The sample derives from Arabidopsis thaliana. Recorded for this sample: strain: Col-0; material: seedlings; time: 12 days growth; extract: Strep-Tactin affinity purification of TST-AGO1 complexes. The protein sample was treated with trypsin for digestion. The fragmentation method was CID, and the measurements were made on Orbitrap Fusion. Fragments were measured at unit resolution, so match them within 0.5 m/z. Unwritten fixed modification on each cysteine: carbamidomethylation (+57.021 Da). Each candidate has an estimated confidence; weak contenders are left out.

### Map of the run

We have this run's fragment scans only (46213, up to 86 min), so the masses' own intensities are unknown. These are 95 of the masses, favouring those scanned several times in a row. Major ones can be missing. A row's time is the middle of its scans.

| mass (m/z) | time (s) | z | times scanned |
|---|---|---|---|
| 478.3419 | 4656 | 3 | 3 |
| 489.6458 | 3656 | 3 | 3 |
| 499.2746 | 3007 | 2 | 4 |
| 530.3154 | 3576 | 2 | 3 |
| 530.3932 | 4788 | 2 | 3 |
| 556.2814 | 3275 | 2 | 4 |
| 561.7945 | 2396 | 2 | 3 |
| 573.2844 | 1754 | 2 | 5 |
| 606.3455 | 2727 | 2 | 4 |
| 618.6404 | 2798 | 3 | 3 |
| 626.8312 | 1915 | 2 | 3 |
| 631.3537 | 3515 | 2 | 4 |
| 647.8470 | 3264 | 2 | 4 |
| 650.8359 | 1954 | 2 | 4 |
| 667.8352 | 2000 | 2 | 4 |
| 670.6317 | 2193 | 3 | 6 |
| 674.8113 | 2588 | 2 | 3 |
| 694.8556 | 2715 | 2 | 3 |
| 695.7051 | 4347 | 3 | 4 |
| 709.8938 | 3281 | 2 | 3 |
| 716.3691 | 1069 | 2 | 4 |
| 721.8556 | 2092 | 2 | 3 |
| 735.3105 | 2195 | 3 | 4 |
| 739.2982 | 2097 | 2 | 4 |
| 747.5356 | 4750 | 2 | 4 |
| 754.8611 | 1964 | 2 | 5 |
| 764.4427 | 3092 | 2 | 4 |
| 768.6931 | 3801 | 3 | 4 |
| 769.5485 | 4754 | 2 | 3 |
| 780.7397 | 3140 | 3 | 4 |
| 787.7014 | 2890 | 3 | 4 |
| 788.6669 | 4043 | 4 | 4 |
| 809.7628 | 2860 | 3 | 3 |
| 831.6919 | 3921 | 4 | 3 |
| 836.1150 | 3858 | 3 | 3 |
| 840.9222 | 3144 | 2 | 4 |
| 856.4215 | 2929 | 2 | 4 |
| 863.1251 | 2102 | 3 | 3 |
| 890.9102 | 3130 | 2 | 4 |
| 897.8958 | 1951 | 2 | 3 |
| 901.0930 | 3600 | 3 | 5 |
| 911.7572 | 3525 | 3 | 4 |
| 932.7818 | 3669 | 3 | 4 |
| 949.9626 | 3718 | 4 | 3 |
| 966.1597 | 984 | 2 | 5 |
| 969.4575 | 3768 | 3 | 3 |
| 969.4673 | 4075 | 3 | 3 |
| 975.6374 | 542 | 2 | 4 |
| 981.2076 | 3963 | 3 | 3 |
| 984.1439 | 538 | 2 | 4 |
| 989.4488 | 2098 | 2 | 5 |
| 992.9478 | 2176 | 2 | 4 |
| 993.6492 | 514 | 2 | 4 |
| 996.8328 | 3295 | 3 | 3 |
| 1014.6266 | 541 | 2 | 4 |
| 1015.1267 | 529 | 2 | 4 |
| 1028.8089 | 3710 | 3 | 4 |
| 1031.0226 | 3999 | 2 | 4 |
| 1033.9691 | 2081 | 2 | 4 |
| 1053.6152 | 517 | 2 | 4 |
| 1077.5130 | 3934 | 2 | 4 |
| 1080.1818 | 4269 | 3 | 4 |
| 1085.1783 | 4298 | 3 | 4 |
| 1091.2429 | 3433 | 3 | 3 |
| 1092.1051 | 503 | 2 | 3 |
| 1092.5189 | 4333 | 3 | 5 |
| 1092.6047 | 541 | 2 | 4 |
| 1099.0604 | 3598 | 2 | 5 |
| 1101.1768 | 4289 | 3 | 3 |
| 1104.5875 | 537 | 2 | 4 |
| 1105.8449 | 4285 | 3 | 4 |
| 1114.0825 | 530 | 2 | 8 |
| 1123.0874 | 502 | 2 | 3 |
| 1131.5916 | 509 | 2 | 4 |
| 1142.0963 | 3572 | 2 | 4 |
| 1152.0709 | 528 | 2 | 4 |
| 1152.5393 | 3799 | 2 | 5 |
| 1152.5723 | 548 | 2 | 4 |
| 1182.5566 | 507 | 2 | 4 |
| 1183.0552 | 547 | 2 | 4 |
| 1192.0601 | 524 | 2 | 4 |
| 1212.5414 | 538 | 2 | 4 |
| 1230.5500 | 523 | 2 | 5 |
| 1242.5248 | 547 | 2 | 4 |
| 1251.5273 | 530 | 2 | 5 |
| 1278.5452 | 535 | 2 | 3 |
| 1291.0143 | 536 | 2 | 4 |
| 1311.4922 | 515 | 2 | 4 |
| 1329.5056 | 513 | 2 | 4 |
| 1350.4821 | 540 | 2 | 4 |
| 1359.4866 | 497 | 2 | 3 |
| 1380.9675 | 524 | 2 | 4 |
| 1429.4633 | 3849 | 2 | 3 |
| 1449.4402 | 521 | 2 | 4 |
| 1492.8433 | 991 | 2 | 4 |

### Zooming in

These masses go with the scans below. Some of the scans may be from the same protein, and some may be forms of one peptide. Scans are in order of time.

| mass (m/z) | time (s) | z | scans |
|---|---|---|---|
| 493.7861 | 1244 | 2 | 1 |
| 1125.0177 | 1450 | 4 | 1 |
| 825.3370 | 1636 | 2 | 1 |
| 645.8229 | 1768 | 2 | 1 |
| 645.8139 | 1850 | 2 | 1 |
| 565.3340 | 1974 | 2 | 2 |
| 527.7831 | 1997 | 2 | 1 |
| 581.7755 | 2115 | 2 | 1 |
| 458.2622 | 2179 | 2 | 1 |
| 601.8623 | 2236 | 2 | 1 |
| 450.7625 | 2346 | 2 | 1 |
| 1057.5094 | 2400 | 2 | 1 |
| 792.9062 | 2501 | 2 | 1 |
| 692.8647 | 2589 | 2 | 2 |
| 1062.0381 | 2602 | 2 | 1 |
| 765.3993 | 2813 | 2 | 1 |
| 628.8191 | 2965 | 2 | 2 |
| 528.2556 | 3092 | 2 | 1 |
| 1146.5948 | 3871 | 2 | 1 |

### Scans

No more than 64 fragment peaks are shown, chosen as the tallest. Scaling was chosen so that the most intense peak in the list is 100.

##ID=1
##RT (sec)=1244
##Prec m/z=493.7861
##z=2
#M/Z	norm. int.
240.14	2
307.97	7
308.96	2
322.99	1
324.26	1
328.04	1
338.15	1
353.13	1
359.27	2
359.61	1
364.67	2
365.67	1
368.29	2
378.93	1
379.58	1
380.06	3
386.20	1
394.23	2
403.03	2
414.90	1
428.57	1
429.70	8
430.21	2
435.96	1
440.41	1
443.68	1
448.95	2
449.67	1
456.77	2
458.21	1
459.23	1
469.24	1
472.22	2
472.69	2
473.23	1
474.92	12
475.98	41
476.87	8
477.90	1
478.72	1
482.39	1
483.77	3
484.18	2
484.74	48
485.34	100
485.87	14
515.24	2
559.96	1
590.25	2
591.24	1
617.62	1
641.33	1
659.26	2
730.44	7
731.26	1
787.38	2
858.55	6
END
Peptide call: KQIEELAR 60%; something else 40%
Peak annotations: y7²⁺ at 429.70 | precursor-H2O²⁺ at 484.74 | y6 at 730.44 | y6 13C at 731.26 | y7 at 858.55

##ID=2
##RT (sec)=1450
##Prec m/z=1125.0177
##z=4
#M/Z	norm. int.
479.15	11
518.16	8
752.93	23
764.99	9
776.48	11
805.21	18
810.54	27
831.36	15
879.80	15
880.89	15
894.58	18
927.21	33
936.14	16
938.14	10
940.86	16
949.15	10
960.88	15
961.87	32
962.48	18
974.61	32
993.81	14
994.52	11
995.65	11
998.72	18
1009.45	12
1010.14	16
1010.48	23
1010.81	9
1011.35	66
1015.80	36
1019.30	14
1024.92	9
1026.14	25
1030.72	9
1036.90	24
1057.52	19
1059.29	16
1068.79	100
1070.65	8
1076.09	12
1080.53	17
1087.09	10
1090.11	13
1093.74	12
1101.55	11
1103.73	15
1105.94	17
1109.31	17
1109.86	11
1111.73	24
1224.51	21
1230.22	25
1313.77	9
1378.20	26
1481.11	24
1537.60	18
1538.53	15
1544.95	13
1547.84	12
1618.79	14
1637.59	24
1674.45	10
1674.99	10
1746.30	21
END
Peptide call: none found

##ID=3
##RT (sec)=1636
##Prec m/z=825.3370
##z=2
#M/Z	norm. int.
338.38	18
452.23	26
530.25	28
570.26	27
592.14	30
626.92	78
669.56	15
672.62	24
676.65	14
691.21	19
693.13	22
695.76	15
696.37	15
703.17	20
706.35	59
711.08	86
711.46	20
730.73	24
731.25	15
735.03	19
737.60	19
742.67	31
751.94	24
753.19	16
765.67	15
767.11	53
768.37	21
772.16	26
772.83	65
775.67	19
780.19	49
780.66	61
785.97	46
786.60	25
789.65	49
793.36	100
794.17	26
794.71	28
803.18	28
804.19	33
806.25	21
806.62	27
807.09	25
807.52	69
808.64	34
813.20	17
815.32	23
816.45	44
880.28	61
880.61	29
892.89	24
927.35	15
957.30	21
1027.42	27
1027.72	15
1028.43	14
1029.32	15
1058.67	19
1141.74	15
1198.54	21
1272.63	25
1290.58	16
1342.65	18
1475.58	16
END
Peptide call: unknown

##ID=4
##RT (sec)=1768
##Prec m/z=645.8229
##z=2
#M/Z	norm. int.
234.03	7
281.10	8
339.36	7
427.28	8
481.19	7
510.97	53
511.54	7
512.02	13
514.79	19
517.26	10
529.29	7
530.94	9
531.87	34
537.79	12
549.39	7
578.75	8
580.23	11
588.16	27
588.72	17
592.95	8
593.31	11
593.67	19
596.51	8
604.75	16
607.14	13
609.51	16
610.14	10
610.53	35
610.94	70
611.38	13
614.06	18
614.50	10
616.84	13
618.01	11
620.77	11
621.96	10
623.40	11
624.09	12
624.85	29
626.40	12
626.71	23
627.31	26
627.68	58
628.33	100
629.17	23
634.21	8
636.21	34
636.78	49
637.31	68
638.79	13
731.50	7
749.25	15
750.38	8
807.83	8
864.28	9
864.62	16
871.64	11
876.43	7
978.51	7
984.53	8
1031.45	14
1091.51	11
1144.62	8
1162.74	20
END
Peptide call: KANIDEAECLK 99%
Source protein: UDP-glucosyl transferase 73B2 (UGT73B2, Q94C57)
Peak annotations: b4 at 427.28 | y4 at 549.39 | precursor-H2O²⁺ at 637.31 | y6-H2O at 731.50 | y6 at 749.25 | y6 13C at 750.38 | y7 at 864.62 | b8 at 871.64 | b9 at 1031.45 | y9 at 1091.51 | y10 at 1162.74

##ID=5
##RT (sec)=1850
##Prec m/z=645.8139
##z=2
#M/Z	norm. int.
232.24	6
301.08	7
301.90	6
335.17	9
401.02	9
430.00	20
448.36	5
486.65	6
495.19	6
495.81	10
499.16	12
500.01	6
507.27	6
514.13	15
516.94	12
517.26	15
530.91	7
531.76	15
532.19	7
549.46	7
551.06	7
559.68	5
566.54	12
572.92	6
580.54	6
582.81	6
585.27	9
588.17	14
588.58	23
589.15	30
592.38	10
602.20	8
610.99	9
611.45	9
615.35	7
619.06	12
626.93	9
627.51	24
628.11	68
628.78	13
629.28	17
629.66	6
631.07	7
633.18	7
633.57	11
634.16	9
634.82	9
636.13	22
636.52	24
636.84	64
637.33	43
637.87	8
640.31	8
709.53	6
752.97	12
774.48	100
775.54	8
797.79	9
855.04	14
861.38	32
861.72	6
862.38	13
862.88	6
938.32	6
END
Peptide call: DGEQSPGATLTSK 99%
Source protein: 2-isopropylmalate synthase 1, chloroplastic (IPMS1, Q9LPR4) (or a close relative)
Peak annotations: y3 at 335.17 | b4 at 430.00 | y4 at 448.36 | y10²⁺ at 495.19 | b5-H2O at 499.16 | b5 at 517.26 | y5-NH3 at 532.19 | y11²⁺ at 559.68 | y12²⁺ at 588.17 | y6-H2O at 602.20 | precursor-H2O²⁺ at 636.84 | y8 at 774.48 | y8 13C at 775.54 | y9 at 861.38 | b10-H2O at 938.32

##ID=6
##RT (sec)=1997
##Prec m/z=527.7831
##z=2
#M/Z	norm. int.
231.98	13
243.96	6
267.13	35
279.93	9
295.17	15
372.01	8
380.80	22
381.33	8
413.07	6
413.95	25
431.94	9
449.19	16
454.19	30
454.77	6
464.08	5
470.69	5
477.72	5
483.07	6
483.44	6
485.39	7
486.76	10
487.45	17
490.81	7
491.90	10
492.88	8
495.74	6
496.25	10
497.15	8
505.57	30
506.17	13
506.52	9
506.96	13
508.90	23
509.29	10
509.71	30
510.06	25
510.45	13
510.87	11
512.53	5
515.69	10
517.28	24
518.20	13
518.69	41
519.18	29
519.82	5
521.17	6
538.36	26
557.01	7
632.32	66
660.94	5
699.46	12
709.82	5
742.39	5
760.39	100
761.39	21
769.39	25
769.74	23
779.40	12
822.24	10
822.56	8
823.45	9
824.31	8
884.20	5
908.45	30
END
Peptide call: FFKDQLEK 99%
Source protein: UDP-glucosyl transferase 73B2 (UGT73B2, Q94C57) (or a close relative)
Peak annotations: a2 at 267.13 | b2 at 295.17 | y6²⁺ at 380.80 | y7²⁺ at 454.19 | y4 at 517.28 | precursor-H2O²⁺ at 518.69 | b4-NH3 at 521.17 | b4 at 538.36 | y5 at 632.32 | y6-H2O at 742.39 | y6 at 760.39 | b6 at 779.40 | b7 at 908.45

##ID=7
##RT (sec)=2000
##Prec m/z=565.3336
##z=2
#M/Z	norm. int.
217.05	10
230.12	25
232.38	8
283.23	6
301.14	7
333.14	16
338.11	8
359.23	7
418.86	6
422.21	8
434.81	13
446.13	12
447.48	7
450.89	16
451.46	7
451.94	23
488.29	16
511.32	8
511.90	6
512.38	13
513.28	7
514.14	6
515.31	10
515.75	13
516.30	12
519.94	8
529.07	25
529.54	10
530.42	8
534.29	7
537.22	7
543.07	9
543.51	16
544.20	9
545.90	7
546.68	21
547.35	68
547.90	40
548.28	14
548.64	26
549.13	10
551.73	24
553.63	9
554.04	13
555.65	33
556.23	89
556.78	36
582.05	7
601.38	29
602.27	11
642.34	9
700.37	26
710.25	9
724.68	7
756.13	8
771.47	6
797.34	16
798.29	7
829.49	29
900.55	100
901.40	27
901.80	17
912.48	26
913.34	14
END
Peptide call: TKAEVIEIAR 99%
Source protein: 2-isopropylmalate synthase 1, chloroplastic (IPMS1, Q9LPR4)
Peak annotations: b2 at 230.12 | b3-H2O at 283.23 | y3 at 359.23 | y8²⁺ at 450.89 | y4 at 488.29 | b5-H2O at 511.32 | b5-NH3 at 512.38 | precursor-H2O²⁺ at 556.23 | y5 at 601.38 | y5 13C at 602.27 | b6 at 642.34 | y6 at 700.37 | b7 at 771.47 | y7 at 829.49 | y8 at 900.55 | y8 13C at 901.40

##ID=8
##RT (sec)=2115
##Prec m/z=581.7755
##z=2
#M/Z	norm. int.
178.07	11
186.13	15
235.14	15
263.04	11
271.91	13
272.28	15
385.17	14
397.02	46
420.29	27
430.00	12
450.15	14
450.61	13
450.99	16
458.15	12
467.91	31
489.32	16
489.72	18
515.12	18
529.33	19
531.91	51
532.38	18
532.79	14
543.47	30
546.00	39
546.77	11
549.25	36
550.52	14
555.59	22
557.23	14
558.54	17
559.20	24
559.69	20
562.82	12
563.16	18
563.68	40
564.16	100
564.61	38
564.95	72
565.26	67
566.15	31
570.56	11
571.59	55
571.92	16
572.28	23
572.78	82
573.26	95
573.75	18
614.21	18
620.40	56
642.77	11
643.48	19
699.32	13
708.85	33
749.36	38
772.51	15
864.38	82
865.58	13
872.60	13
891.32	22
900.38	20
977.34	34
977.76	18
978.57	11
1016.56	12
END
Against scan 4, this peptide measures about 128.09 Da lighter. The peaks in common include that scan's y4, y6 and y7.
Peptide call: ANIDEAECLK 99%
Source protein: UDP-glucosyl transferase 73B2 (UGT73B2, Q94C57)
Peak annotations: b2 at 186.13 | y3 at 420.29 | y8²⁺ at 489.32 | y4 at 549.25 | precursor-H2O²⁺ at 572.78 | b6 at 614.21 | y5 at 620.40 | y6 at 749.36 | y7 at 864.38 | y8 at 977.34 | b9 at 1016.56

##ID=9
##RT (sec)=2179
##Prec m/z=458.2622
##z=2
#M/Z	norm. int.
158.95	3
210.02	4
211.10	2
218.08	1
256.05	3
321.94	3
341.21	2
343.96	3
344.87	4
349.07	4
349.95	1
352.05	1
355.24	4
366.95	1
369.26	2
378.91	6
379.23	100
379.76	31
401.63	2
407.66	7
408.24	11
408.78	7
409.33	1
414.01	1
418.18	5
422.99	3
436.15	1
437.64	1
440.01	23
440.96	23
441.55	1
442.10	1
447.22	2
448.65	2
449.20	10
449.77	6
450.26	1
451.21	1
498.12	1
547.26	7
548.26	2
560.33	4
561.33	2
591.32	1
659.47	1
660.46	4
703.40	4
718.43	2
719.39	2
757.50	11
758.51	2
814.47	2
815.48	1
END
Peptide call: TGPIESLAK 99%
Source protein: Transcriptional corepressor SEUSS (SEU, Q8W234)
Peak annotations: b2 at 158.95 | b3 at 256.05 | y7²⁺ at 379.23 | y8²⁺ at 408.24 | y4 at 418.18 | precursor-H2O²⁺ at 449.20 | y5 at 547.26 | y5 13C at 548.26 | y6 at 660.46 | y7 at 757.50 | y7 13C at 758.51

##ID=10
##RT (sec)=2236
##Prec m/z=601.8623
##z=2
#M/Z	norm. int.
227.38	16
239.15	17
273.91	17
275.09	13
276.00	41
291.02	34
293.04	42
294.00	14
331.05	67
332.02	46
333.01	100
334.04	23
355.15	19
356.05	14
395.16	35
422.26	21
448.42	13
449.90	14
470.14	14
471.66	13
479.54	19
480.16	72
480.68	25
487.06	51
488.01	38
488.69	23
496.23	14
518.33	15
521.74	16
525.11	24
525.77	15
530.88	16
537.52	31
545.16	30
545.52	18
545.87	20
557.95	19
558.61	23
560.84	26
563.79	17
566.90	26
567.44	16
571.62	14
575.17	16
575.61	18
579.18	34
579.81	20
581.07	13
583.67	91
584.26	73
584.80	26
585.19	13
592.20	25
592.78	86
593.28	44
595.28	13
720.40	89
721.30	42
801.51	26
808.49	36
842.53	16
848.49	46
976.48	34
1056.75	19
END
Peptide call: ILQKPIDTFK 99%
Source protein: UDP-glucosyl transferase 73B2 (UGT73B2, Q94C57)
Peak annotations: b3 at 355.15 | y3 at 395.16 | y9²⁺ at 545.52 | precursor-H2O²⁺ at 592.78 | y6 at 720.40 | y6 13C at 721.30 | b7 at 808.49 | y7 at 848.49 | y8 at 976.48 | b9 at 1056.75

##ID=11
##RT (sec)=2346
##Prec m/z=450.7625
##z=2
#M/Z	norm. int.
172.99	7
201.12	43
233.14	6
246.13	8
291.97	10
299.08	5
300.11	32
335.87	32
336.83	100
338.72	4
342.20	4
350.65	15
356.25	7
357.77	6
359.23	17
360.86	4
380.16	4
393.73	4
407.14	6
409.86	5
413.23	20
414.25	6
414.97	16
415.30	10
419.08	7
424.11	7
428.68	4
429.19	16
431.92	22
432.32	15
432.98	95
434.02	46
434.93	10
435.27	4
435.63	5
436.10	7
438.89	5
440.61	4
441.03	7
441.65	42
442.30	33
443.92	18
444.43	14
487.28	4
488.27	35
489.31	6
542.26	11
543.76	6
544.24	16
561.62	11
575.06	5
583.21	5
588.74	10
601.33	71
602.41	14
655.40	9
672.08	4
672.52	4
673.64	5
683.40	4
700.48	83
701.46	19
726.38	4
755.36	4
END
Compared with scan 7, the neutral mass is about 229.14 Da lighter. The peaks in common include that scan's y3, y4, y5 and y6. Shifted by that mass: that scan's b6 to 413.23 (b4 here), b7 to 542.26 (b5 here).
Peptide call: AEVIEIAR 99%
Source protein: 2-isopropylmalate synthase 1, chloroplastic (IPMS1, Q9LPR4)
Peak annotations: a2 at 172.99 | b2 at 201.12 | y2 at 246.13 | b3 at 300.11 | y6²⁺ at 350.65 | y3 at 359.23 | b4 at 413.23 | b4 13C at 414.25 | y7²⁺ at 415.30 | precursor-H2O²⁺ at 441.65 | y4 at 488.27 | y4 13C at 489.31 | b5 at 542.26 | y5 at 601.33 | y5 13C at 602.41 | b6 at 655.40 | y6-NH3 at 683.40 | y6 at 700.48 | y6 13C at 701.46 | b7 at 726.38

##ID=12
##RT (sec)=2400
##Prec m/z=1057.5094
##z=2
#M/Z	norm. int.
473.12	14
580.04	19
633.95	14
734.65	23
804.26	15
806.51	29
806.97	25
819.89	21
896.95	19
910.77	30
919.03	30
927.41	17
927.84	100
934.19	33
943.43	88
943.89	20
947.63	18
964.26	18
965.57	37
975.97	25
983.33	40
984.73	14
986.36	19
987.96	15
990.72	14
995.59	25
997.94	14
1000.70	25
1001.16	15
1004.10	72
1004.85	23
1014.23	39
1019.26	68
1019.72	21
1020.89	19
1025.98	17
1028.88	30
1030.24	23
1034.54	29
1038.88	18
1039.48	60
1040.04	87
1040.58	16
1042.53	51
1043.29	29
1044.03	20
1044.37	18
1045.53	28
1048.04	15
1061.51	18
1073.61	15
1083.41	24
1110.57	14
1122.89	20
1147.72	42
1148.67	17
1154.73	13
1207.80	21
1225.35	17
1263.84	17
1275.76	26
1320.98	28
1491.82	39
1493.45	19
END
Peptide call: MEPQHSEQSLFLQQQQR 90%
Source protein: Transcriptional corepressor SEUSS (SEU, Q8W234)
Peak annotations: y15²⁺ at 927.84 | y7 at 947.63 | y9 at 1147.72 | y9 13C at 1148.67 | y10 at 1275.76 | y12 at 1491.82

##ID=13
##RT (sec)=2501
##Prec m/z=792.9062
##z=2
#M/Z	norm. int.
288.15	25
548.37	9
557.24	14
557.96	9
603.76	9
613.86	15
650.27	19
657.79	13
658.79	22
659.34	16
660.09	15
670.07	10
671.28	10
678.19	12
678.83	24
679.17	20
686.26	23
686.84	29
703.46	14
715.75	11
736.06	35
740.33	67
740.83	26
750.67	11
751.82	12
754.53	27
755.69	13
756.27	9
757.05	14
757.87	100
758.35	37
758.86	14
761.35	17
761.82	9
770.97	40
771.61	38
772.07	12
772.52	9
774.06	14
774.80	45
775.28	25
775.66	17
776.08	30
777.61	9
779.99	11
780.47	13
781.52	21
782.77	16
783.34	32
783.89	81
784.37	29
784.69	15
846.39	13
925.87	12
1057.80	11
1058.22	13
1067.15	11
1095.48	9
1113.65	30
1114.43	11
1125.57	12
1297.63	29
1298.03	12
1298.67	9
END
Peptide call: no peptide assigned

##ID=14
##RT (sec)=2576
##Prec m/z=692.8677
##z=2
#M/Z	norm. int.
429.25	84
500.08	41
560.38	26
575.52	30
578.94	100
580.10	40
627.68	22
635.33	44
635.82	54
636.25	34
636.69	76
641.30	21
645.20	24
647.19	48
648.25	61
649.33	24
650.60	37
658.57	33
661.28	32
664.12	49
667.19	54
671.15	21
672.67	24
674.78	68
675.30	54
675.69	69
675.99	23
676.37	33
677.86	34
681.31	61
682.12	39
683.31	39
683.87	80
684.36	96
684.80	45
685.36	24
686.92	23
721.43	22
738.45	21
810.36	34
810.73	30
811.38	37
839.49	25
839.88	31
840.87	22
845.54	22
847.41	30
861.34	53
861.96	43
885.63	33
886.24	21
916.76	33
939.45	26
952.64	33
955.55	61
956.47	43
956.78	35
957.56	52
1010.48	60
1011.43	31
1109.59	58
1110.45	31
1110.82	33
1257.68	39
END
Peptide call: KFVAEYFAPNAK 99%
Source protein: Transcriptional corepressor SEUSS (SEU, Q8W234)
Peak annotations: y4 at 429.25 | y6 at 647.19 | precursor-H2O²⁺ at 683.87 | b6-NH3 at 721.43 | b6 at 738.45 | y7 at 810.36 | y8 at 939.45 | y9 at 1010.48 | y9 13C at 1011.43 | y10 at 1109.59 | y10 13C at 1110.45

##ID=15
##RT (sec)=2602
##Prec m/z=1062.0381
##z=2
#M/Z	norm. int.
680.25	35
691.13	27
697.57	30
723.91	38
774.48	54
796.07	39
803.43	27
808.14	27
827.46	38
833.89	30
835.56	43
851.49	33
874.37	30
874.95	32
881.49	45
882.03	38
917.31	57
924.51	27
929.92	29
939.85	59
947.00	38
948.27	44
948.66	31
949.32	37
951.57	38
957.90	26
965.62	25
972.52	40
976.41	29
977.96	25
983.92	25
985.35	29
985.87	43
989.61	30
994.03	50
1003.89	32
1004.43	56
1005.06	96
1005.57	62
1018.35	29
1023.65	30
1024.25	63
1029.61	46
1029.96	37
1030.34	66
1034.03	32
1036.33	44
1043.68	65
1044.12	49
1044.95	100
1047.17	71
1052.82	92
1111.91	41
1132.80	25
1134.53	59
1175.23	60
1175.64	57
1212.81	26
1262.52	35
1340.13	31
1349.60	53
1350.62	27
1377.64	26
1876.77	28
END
Relative to scan 5, the neutral mass is about 832.45 Da heavier. Shared peaks include scan 5's y8. Moved by the same mass: that scan's b4 to 1262.52 (b11 here), b5 to 1349.60 (b12 here).
Peptide call: VFDTTLRDGEQSPGATLTSK 90%
Source protein: 2-isopropylmalate synthase 1, chloroplastic (IPMS1, Q9LPR4)
Peak annotations: y14²⁺ or b13²⁺ at 723.91 | y8 at 774.48 | y17²⁺ at 881.49 | y18-H2O²⁺ at 929.92 | b8 at 948.27 | y10 at 989.61 | b9 at 1005.57 | precursor-H2O²⁺ at 1052.82 | b10 at 1134.53 | y12 at 1175.64 | b11 at 1262.52 | b12 at 1349.60 | b12 13C at 1350.62 | y18 at 1876.77

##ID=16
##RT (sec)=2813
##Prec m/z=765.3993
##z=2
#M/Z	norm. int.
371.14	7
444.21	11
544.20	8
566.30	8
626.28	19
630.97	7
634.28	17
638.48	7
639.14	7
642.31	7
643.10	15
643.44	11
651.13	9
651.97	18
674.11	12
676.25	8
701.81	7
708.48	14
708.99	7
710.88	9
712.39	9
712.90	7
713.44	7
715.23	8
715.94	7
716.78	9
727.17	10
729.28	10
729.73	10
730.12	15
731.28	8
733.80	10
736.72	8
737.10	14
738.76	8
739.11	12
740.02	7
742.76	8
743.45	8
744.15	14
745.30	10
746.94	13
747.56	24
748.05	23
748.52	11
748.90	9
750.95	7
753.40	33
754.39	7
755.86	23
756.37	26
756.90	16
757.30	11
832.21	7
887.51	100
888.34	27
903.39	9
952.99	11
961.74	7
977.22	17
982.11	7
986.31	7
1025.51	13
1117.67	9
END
Peptide call: NIANMVPPFDQKR 99%
Source protein: Beta carbonic anhydrase 4 (BCA4, Q94CE4)
Peak annotations: y7²⁺ at 444.21 | b5 at 544.20 | b6-NH3 at 626.28 | b6 at 643.44 | y11²⁺ at 651.97 | y5-NH3 at 676.25 | y12²⁺ at 708.48 | precursor-H2O²⁺ at 756.37 | y7 at 887.51 | y7 13C at 888.34 | y9 at 1117.67

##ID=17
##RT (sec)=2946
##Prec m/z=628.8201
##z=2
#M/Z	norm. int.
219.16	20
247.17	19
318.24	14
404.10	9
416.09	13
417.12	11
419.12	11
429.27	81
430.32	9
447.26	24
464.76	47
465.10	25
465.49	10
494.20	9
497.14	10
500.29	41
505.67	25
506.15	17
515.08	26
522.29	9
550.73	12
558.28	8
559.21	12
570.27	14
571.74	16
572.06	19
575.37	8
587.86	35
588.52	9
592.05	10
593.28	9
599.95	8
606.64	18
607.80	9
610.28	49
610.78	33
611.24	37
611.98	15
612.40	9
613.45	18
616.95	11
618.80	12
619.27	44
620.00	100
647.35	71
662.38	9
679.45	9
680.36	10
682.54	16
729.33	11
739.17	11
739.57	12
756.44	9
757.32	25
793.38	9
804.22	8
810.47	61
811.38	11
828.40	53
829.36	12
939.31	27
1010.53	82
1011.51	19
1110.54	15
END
Against scan 14, the neutral mass is about 128.10 Da lighter. Shared peaks include scan 14's y4, y6, y7 and y9. Moved by the same mass: scan 14's b6 to 610.28 (b5 here).
Peptide call: FVAEYFAPNAK 99%
Source protein: Transcriptional corepressor SEUSS (SEU, Q8W234)
Peak annotations: a2 at 219.16 | b2 at 247.17 | b3 at 318.24 | y4 at 429.27 | y4 13C at 430.32 | b4 at 447.26 | y5 at 500.29 | b5 at 610.28 | precursor-H2O²⁺ at 620.00 | y6 at 647.35 | a6 at 729.33 | b6 at 757.32 | y7-NH3 at 793.38 | y7 at 810.47 | y7 13C at 811.38 | b7 at 828.40 | b7 13C at 829.36 | y9 at 1010.53 | y9 13C at 1011.51 | b10 at 1110.54

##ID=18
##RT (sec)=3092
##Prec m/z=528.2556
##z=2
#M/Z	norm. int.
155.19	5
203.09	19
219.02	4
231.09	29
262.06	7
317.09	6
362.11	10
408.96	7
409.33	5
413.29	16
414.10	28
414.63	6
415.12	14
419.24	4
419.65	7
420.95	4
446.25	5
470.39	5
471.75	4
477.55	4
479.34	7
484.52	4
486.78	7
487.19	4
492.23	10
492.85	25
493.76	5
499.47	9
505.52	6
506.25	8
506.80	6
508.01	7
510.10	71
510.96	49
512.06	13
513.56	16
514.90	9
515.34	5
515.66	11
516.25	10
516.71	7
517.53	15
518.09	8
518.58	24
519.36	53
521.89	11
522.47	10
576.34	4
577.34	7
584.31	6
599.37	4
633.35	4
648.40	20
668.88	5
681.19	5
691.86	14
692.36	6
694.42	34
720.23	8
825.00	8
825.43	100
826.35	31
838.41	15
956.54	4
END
Peptide call: VMMGDFISR 99%
Source protein: UDP-glucosyl transferase 73B2 (UGT73B2, Q94C57)
Peak annotations: a2 at 203.09 | b2 at 231.09 | y2 at 262.06 | b3 at 362.11 | y7²⁺ at 413.29 | b4 at 419.24 | a5 at 506.25 | b5-H2O at 516.25 | precursor-H2O²⁺ at 519.36 | y4 at 522.47 | b6 at 681.19 | y6 at 694.42 | y7 at 825.43 | y7 13C at 826.35 | y8 at 956.54

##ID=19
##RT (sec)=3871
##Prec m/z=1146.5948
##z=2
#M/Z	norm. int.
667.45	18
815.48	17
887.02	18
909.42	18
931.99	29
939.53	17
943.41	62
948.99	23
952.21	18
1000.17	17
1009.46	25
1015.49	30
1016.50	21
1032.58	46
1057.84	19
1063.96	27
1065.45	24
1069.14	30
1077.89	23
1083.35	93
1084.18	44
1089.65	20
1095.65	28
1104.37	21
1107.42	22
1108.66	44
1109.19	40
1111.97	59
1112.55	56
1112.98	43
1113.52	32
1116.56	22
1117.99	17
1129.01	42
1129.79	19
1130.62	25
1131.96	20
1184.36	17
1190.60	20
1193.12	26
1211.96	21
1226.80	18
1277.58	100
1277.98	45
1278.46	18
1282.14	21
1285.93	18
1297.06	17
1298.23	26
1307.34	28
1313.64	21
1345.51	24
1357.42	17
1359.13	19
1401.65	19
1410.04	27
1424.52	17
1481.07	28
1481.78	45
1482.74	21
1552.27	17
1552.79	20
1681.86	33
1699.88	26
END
Peptide call: LGVDIIEAGFPAASKDDFEAVK 90%
Source protein: 2-isopropylmalate synthase 1, chloroplastic (IPMS1, Q9LPR4) (or a close relative)
Peak annotations: b10 at 1015.49 | b10 13C at 1016.50 | b11 at 1112.55 | y12 at 1277.58 | y13 at 1424.52 | y14 at 1481.78 | y14 13C at 1482.74 | y15 at 1552.79 | y16 at 1681.86 | b17 at 1699.88

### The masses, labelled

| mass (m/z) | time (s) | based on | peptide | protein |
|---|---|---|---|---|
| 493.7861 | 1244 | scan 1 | KQIEELAR (uncertain) | - |
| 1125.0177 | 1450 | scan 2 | unknown | - |
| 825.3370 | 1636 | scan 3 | unknown | - |
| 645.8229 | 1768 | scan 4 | KANIDEAECLK | UGT73B2 |
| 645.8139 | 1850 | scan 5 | DGEQSPGATLTSK | IPMS1 (or a close relative) |
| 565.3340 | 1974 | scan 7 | TKAEVIEIAR | IPMS1 |
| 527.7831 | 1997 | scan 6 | FFKDQLEK | UGT73B2 (or a close relative) |
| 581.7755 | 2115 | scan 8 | ANIDEAECLK | UGT73B2 |
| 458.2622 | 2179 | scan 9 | TGPIESLAK | SEU |
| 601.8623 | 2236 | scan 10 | ILQKPIDTFK | UGT73B2 |
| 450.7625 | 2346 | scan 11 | AEVIEIAR | IPMS1 |
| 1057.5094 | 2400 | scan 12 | MEPQHSEQSLFLQQQQR | SEU |
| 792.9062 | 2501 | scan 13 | unknown | - |
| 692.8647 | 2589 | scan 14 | KFVAEYFAPNAK | SEU |
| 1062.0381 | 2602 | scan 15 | VFDTTLRDGEQSPGATLTSK | IPMS1 |
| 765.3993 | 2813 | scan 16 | NIANMVPPFDQKR | BCA4 |
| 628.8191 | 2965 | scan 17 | FVAEYFAPNAK | SEU |
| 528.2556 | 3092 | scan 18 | VMMGDFISR | UGT73B2 |
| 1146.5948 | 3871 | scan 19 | LGVDIIEAGFPAASKDDFEAVK | IPMS1 (or a close relative) |

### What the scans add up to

- Scans 4, 6, 8, 10 and 18: 5 peptides of UDP-glucosyl transferase 73B2 (UGT73B2, Q94C57). These scans cover residues 51-60, 113-120, 271-281 and 422-430 of its 483 residues. 1 of the peptides could also come from a close relative.
- Scans 5, 7, 11, 15 and 19: 5 peptides of 2-isopropylmalate synthase 1, chloroplastic (IPMS1, Q9LPR4). These scans cover residues 91-110, 122-143 and 206-215 of its 631 residues. 2 of the peptides could also come from a close relative.
- Scans 9, 12, 14 and 17: 4 peptides of Transcriptional corepressor SEUSS (SEU, Q8W234). These scans cover residues 217-233, 331-342 and 557-565 of its 877 residues.